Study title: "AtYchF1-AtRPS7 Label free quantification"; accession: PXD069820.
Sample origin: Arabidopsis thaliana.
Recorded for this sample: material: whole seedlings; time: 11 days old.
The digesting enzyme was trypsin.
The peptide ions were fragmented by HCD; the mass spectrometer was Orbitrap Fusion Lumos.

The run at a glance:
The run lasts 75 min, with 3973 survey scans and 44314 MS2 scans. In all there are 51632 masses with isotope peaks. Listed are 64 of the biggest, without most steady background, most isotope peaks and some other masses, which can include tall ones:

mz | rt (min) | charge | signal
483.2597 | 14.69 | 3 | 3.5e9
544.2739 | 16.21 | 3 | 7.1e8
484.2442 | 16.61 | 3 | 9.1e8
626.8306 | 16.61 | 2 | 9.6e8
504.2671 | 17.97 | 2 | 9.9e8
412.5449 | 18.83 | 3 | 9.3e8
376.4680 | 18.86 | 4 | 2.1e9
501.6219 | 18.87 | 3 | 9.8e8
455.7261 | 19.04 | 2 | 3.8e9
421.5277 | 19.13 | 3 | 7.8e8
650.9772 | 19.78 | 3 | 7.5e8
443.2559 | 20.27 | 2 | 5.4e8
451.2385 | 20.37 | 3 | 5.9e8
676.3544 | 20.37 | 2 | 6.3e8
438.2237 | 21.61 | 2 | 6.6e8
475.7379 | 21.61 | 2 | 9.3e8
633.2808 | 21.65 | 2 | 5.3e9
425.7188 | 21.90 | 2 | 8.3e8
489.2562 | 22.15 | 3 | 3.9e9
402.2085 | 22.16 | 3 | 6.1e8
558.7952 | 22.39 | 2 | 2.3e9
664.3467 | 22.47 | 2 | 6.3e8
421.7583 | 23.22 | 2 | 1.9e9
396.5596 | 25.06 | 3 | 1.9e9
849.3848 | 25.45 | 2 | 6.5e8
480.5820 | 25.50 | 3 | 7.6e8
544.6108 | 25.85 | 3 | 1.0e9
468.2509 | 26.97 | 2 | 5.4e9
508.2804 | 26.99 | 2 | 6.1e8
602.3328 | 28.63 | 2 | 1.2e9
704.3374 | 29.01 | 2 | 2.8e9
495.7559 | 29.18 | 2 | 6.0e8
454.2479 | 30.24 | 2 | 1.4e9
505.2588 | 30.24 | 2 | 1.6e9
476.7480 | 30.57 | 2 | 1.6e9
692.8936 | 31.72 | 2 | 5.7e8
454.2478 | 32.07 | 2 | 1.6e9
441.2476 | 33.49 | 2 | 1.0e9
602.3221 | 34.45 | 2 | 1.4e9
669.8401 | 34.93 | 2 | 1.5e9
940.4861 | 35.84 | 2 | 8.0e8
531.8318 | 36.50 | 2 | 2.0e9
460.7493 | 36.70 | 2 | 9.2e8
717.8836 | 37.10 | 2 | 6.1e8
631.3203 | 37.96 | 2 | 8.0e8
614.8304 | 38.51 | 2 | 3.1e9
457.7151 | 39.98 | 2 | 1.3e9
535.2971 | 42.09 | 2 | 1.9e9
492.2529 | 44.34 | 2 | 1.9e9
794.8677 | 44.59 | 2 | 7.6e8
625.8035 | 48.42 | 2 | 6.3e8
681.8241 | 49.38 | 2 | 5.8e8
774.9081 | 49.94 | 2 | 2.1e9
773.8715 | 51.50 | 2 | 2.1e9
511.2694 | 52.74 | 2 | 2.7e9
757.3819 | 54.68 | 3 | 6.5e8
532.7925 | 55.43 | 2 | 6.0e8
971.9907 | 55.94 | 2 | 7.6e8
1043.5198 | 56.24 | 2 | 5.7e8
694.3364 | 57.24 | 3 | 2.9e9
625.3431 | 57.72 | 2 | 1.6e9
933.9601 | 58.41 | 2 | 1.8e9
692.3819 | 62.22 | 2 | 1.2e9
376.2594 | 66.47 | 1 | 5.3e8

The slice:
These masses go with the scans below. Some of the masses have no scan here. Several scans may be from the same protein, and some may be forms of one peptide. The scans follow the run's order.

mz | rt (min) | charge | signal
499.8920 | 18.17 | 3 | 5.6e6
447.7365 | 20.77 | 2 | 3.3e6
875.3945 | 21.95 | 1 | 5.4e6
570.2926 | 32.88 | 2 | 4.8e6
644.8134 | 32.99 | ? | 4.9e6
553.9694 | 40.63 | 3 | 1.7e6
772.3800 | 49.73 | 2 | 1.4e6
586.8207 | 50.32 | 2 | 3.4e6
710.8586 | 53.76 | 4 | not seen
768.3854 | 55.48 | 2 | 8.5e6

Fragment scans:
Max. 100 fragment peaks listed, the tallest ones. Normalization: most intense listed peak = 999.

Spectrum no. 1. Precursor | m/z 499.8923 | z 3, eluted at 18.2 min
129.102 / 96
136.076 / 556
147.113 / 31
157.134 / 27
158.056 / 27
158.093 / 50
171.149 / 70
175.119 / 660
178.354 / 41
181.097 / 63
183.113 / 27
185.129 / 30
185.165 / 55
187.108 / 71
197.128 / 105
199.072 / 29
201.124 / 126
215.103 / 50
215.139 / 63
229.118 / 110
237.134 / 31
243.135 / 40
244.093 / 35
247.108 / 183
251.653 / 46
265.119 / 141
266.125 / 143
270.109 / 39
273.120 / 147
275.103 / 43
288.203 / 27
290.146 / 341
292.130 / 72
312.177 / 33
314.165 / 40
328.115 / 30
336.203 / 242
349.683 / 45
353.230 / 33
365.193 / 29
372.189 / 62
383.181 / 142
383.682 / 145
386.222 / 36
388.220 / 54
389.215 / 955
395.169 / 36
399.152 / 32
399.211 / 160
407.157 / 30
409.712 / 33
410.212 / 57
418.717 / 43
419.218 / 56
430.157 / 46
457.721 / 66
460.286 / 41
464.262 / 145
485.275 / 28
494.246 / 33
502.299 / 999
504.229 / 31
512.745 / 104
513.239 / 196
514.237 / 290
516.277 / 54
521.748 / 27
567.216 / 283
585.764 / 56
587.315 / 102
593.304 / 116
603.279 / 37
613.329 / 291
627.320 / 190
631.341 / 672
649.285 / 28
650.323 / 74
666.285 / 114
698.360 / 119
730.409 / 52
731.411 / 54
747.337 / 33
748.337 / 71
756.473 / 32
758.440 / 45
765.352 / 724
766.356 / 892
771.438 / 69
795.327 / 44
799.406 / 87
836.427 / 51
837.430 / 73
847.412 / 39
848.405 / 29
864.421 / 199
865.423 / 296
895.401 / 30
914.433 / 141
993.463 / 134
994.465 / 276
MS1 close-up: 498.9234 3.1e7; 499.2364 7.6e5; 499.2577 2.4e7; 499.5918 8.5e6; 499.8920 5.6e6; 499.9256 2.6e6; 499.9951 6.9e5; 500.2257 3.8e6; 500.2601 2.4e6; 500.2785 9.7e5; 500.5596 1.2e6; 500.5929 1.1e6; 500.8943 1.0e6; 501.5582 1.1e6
Candidate sequences: {"EYYQDTALDSHR": "firm, 99%"}
Protein: Red chlorophyll catabolite reductase, chloroplastic (RCCR, Q8LDU4)
Fragment assignments: 136.076 [imm Y], 158.093 [y1-NH3], 175.119 [y1], 265.119 [a2], 275.103 [b2-H2O], 312.177 [y2], 314.165 [y5^2], 349.683 [y6^2], 399.211 [y3], 407.157 [internal YQD], 457.721 [y8^2], 512.745 [y9-H2O^2], 513.239 [y9-NH3^2], 514.237 [y4], 521.748 [y9^2], 603.279 [y10^2], 627.320 [y5], 698.360 [y6], 799.406 [y7], 914.433 [y8]
Further peaks fit a co-eluting peptide: VVHQEGDVEIVDR, charge 3, m/z 498.92; its peaks: 290.146 [y2], 336.203 [b3], 389.215 [y3], 464.262 [b4], 502.299 [y4], 593.304 [b5], 631.341 [y5], 650.323 [b6], 730.409 [y6], 765.352 [b7], 864.421 [b8], 993.463 [b9]

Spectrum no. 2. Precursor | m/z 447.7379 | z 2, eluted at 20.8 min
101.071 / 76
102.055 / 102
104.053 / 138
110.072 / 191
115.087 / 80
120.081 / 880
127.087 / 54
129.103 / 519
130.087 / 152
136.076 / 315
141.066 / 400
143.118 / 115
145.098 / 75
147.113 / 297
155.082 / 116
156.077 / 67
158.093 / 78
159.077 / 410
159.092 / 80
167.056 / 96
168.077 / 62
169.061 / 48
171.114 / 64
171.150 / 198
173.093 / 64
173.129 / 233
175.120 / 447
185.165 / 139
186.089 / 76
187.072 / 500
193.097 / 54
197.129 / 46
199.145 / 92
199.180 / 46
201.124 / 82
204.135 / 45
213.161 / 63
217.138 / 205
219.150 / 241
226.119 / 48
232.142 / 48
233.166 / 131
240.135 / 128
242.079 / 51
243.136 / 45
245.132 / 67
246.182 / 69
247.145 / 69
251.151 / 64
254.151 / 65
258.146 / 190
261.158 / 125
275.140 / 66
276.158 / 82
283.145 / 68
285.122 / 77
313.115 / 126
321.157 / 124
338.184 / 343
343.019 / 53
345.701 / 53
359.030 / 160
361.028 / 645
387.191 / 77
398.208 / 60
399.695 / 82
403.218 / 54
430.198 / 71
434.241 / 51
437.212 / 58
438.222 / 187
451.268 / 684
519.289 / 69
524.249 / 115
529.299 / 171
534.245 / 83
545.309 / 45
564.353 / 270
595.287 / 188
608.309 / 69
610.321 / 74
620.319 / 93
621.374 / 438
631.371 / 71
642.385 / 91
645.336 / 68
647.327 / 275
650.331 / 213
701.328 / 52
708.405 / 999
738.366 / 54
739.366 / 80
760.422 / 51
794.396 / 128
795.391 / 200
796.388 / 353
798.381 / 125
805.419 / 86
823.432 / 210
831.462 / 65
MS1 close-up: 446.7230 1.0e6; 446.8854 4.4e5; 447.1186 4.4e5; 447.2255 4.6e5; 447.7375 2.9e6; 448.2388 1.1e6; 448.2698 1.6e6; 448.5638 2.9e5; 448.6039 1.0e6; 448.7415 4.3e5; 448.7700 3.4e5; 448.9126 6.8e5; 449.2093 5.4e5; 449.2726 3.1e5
Candidate sequences: {"ADSGLIYR": "firm, 99%"}
Protein: Peptidyl-prolyl cis-trans isomerase FKBP20-2, chloroplastic (FKBP20-2, Q0WRJ7)
Fragment assignments: 136.076 [imm Y], 158.093 [y1-NH3], 159.077 [a2], 169.061 [b2-H2O], 175.120 [y1], 187.072 [b2], 240.135 [internal SGL-H2O], 258.146 [internal SGL], 313.115 [b4-H2O], 321.157 [y2-NH3], 338.184 [y2], 345.701 [y6-H2O^2], 403.218 [y7-H2O^2], 434.241 [y3-NH3], 451.268 [y3], 564.353 [y4], 621.374 [y5], 708.405 [y6], 805.419 [y7-H2O], 823.432 [y7]

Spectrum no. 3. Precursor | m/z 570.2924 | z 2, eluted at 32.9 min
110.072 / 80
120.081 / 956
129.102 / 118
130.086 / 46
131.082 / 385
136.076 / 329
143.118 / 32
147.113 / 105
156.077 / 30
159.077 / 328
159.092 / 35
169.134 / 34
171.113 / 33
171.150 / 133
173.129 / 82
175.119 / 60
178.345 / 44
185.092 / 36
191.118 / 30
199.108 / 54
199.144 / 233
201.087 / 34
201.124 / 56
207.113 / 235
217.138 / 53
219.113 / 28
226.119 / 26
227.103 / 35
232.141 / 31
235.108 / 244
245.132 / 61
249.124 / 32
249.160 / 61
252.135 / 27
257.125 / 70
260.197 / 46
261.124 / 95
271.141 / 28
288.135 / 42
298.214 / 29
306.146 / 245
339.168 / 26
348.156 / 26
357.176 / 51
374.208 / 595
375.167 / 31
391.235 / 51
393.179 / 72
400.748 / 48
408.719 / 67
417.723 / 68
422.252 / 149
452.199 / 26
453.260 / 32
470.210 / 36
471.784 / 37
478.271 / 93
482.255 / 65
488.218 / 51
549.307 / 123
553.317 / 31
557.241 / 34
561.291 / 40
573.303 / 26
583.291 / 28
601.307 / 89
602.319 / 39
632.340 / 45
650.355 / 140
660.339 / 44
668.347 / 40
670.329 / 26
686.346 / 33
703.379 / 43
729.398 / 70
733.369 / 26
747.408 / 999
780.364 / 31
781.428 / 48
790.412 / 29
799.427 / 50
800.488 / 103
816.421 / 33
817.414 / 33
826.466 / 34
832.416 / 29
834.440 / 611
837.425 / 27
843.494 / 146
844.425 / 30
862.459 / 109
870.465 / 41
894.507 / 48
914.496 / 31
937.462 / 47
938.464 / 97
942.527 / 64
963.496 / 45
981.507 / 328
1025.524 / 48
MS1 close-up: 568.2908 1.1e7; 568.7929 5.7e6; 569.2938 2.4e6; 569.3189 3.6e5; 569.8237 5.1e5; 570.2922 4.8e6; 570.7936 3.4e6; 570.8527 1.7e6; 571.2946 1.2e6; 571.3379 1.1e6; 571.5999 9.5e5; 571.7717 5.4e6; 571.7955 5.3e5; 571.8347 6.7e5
Candidate sequences: {"SAFSPTASMLK": "firm, 99%"}
Protein: Red chlorophyll catabolite reductase, chloroplastic (RCCR, Q8LDU4)
Fragment assignments: 120.081 [imm F], 129.102 [y1-H2O], 130.086 [y1-NH3], 131.082 [a2], 147.113 [y1], 159.077 [b2], 171.113 [internal PT-CO], 185.092 [internal SP], 191.118 [internal AF-CO], 199.108 [internal PT], 207.113 [internal FS-CO], 217.138 [internal ML-CO], 219.113 [internal AF], 235.108 [internal FS], 245.132 [internal ML], 260.197 [y2], 288.135 [b3-H2O], 306.146 [b3], 357.176 [internal SPTA], 374.208 [y7^2], 375.167 [b4-H2O], 391.235 [y3], 393.179 [b4], 408.719 [y8-H2O^2], 417.723 [y8^2], 478.271 [y4], 482.255 [y9-H2O^2], 488.218 [internal PTASM], 549.307 [y5], 561.291 [parent-H2O^2], 601.307 [internal PTASML], 632.340 [y6-H2O], 650.355 [y6], 729.398 [y7-H2O], 747.408 [y7], 817.414 [y8-NH3], 834.440 [y8], 963.496 [y9-H2O], 981.507 [y9]

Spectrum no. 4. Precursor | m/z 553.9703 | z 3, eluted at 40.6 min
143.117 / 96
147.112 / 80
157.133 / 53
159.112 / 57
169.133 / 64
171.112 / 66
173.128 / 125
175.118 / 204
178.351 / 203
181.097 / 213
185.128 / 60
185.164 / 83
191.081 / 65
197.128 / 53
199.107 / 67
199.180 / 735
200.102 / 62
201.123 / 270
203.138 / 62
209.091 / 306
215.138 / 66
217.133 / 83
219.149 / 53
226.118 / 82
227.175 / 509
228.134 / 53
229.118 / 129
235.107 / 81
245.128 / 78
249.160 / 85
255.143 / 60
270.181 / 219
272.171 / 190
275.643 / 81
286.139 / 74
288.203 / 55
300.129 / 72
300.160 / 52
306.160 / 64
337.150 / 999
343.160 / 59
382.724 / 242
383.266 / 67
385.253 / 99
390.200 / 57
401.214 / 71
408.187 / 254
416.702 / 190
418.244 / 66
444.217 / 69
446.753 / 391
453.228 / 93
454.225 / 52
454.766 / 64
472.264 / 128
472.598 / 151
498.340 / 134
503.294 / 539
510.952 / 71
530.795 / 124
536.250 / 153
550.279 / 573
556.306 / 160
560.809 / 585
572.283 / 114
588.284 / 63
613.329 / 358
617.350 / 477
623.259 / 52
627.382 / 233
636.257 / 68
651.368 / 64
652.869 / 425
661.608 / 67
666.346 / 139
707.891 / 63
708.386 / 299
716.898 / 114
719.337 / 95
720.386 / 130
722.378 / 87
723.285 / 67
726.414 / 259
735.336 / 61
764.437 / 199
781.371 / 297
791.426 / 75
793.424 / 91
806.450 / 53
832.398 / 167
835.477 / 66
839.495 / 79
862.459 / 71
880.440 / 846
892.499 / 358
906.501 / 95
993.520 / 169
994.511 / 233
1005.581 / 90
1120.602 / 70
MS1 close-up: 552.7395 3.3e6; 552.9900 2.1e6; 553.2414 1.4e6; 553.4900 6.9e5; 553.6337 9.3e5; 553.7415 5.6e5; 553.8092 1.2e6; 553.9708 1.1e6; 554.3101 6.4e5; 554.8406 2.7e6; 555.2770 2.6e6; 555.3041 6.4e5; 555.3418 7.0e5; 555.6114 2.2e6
Candidate sequences: {"EPQALDIGAHEILPR at M+1": "good, 90%"}
Protein: TPR3 (At1g04190, A0A178WLS7)
Fragment assignments: 143.117 [internal IG-CO], 157.133 [internal AL-CO], 171.112 [internal IG], 175.118 [y1], 185.128 [internal AL], 199.107 [a2], 199.180 [internal IL-CO], 200.102 [internal QA], 201.123 [internal LD-CO], 209.091 [b2-H2O], 226.118 [internal PQ], 227.175 [internal IL], 229.118 [internal LD], 255.143 [y2-NH3], 272.171 [y2], 286.139 [internal DIG], 337.150 [b3-H2O], 382.724 [y6^2], 385.253 [y3], 408.187 [b4-H2O], 418.244 [y7^2], 446.753 [y8^2], 498.340 [y4], 503.294 [y9^2], 560.809 [y10^2], 617.350 [y11^2], 627.382 [y5], 652.869 [y12^2], 707.891 [y13-H2O^2], 708.386 [y13-NH3^2], 716.898 [y13^2], 764.437 [y6], 835.477 [y7], 892.499 [y8], 1005.581 [y9], 1120.602 [y10]
Further peaks fit a co-eluting peptide: GVLLIGPPGTGK, charge 2, m/z 554.84; its peaks: 147.112 [y1], 270.181 [b3], 383.266 [b4], 556.306 [y6], 613.329 [y7], 726.414 [y8], 839.495 [y9]

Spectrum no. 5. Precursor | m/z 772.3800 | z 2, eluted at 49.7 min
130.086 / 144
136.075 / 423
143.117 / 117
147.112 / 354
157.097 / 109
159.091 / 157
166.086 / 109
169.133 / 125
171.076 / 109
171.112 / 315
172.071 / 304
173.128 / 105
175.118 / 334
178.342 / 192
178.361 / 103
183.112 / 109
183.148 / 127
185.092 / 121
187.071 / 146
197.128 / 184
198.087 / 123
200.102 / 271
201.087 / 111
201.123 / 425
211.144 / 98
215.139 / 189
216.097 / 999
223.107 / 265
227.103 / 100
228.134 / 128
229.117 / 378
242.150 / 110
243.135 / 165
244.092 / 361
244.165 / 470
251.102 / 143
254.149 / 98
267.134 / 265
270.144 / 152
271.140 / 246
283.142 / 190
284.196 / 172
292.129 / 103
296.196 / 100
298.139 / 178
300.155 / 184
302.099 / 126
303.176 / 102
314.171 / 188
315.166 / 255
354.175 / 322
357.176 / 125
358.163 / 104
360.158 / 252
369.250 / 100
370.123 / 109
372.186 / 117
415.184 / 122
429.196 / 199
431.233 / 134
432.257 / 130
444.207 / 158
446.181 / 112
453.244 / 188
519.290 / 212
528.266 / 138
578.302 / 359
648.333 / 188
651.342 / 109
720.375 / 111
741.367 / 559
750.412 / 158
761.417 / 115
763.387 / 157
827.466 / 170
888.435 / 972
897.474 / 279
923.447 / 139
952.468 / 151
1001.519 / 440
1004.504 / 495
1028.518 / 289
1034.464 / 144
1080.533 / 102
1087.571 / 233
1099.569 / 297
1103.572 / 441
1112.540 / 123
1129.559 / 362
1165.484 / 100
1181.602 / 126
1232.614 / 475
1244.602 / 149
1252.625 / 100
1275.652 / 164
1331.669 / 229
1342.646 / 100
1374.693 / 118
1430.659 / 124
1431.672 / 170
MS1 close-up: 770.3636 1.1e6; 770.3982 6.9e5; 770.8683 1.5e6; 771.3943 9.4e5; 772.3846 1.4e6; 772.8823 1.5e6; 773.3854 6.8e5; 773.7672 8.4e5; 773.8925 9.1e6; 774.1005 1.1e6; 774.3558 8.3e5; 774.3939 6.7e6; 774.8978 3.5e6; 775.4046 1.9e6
Candidate sequences: {"IGEDQLFYFQQR": "tentative, 50%", "IGEDQIFYFQQR": "tentative, 50%"}
Mass alone cannot separate the I and L versions.
Protein: Iron-sulfur cluster assembly SufBD family protein ABCI8, chloroplastic (ABCI8, Q9ZS97) (or a close relative)
Fragment assignments for the first candidate: 136.075 [imm Y], 143.117 [a2], 171.112 [b2], 175.118 [y1], 300.155 [b3], 302.099 [internal GED], 303.176 [y2], 357.176 [internal DQL], 415.184 [b4], 431.233 [y3], 578.302 [y4], 741.367 [y5], 888.435 [y6], 1001.519 [y7], 1112.540 [y8-NH3], 1244.602 [y9], 1430.659 [y11], 1431.672 [y11 13C]

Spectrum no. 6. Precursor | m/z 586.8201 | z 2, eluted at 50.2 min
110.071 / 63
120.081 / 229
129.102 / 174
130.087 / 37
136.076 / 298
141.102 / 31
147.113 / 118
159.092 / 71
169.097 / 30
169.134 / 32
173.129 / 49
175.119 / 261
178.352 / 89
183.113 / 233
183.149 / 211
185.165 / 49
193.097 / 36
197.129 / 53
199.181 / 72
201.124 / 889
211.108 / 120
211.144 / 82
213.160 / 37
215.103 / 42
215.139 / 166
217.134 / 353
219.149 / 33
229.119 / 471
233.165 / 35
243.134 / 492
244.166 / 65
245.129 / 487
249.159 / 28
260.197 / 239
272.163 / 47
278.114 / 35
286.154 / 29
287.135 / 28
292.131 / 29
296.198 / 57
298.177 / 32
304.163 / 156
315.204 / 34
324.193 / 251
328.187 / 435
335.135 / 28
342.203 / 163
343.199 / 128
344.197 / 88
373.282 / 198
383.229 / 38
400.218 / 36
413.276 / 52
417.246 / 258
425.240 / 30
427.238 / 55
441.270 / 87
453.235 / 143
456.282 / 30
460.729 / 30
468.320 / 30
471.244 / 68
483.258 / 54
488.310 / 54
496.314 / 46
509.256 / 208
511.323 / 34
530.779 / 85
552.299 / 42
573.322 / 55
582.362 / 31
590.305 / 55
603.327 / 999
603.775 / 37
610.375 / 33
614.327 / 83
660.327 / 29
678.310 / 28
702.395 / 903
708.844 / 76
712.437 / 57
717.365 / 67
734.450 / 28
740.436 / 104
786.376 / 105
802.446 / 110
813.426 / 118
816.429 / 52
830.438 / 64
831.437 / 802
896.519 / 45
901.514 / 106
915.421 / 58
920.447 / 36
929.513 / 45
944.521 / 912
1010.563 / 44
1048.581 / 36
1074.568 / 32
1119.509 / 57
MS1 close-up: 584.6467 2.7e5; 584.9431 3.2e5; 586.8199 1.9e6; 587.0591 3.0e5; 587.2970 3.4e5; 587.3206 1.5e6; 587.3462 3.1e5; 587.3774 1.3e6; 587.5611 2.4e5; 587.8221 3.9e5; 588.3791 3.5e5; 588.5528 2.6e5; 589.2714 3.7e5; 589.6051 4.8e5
Candidate sequences: {"EVLEVWLER": "firm, 99%"}
Protein: Red chlorophyll catabolite reductase, chloroplastic (RCCR, Q8LDU4)
Fragment assignments: 159.092 [imm W], 175.119 [y1], 185.165 [internal VL-CO], 201.124 [a2], 211.108 [b2-H2O], 213.160 [internal VL], 215.139 [internal LE-CO], 229.119 [b2], 243.134 [internal LE], 286.154 [y2-H2O], 287.135 [y2-NH3], 304.163 [y2], 324.193 [b3-H2O], 342.203 [b3], 400.218 [y3-NH3], 417.246 [y3], 441.270 [internal VLEV], 453.235 [b4-H2O], 471.244 [b4], 552.299 [b5-H2O], 603.327 [y4], 702.395 [y5], 813.426 [y6-H2O], 831.437 [y6], 944.521 [y7]

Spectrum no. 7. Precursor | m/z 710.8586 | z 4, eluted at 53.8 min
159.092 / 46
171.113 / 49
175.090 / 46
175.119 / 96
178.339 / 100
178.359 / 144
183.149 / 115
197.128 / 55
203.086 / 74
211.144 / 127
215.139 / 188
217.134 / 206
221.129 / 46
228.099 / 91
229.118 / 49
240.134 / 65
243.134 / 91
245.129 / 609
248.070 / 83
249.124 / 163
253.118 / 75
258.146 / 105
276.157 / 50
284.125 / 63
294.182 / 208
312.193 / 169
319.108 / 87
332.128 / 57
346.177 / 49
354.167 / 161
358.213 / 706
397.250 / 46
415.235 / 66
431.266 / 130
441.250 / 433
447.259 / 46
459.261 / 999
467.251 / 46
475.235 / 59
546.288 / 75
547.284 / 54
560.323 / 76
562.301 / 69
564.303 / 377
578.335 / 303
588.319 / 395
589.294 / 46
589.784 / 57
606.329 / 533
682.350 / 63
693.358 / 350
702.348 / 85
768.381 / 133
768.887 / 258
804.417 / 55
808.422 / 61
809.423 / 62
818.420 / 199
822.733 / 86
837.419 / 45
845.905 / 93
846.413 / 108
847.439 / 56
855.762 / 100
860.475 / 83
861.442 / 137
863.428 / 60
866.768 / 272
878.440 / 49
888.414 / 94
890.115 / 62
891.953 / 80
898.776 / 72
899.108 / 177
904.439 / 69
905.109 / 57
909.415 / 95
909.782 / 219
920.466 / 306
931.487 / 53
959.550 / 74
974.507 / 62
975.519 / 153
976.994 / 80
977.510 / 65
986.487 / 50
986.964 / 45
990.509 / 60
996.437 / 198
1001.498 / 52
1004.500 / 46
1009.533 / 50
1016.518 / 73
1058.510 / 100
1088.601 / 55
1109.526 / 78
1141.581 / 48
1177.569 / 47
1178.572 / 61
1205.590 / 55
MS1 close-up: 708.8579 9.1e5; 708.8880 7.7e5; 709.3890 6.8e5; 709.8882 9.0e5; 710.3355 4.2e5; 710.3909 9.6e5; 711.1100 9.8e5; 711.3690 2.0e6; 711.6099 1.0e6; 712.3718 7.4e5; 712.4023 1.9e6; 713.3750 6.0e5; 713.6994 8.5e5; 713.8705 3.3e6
Candidate sequences: no confident match

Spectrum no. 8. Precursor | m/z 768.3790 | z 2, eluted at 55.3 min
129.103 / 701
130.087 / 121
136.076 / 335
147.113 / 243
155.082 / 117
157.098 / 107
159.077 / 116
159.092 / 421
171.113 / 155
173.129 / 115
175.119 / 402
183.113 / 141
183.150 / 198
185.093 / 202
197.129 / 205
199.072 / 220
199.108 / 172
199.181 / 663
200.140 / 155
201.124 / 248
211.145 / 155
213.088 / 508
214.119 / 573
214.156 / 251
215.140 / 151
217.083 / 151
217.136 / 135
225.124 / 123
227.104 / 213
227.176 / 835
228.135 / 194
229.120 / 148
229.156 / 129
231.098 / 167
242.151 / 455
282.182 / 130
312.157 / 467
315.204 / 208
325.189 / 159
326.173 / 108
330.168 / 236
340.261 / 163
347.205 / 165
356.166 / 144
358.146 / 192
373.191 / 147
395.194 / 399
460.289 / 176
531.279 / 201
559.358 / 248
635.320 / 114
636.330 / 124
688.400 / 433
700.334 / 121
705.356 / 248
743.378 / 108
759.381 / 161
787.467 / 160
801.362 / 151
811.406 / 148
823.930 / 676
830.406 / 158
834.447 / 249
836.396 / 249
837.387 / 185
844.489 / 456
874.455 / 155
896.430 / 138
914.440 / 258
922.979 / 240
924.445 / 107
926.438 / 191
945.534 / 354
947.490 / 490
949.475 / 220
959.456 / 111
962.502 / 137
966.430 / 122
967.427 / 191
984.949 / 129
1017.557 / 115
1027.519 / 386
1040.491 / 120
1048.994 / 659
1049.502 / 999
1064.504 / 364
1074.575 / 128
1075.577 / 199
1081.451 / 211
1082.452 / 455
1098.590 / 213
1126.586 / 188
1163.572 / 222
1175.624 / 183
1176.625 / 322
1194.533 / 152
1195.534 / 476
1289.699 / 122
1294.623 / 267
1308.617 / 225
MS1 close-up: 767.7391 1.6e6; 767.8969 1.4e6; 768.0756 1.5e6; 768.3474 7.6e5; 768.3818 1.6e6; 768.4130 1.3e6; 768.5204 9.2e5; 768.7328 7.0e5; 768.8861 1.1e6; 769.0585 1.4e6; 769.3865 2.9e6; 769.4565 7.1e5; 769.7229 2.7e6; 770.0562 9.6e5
Candidate sequences: {"QLMVDLMSTVENR": "good, 90%"}
Protein: Red chlorophyll catabolite reductase, chloroplastic (RCCR, Q8LDU4)
Fragment assignments: 175.119 [y1], 214.156 [a2], 225.124 [b2-NH3], 242.151 [b2], 356.166 [b3-NH3], 373.191 [b3], 705.356 [y6], 759.381 [parent-H2O^2], 836.396 [y7], 949.475 [y8], 1064.504 [y9], 1163.572 [y10], 1294.623 [y11]
Further peaks fit a co-eluting peptide: ESLMPTPEMLTKPDITSTWK, charge 3, m/z 769.05; its peaks: 147.113 [y1], 217.083 [b2], 330.168 [b3], 947.490 [y8], 1075.577 [y9], 1176.625 [y10]

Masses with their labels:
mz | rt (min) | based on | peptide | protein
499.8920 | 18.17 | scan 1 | EYYQDTALDSHR | RCCR
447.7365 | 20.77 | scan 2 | ADSGLIYR | FKBP20-2
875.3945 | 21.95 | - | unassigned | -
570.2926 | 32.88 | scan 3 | SAFSPTASMLK | RCCR
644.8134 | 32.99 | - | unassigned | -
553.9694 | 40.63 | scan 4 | EPQALDIGAHEILPR at M+1 | TPR3 (A0A178WLS7)
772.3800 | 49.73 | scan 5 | IGEDQLFYFQQR (I or L uncertain) | ABCI8 (or a close relative)
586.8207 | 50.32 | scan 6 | EVLEVWLER | RCCR
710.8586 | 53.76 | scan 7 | unassigned | -
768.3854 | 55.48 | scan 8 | QLMVDLMSTVENR | RCCR

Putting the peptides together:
- Scans 1, 3, 6 and 8: 4 peptides of Red chlorophyll catabolite reductase, chloroplastic (RCCR, Q8LDU4). These scans cover residues 64-76, 184-195, 216-226 and 249-257 of its 319 residues.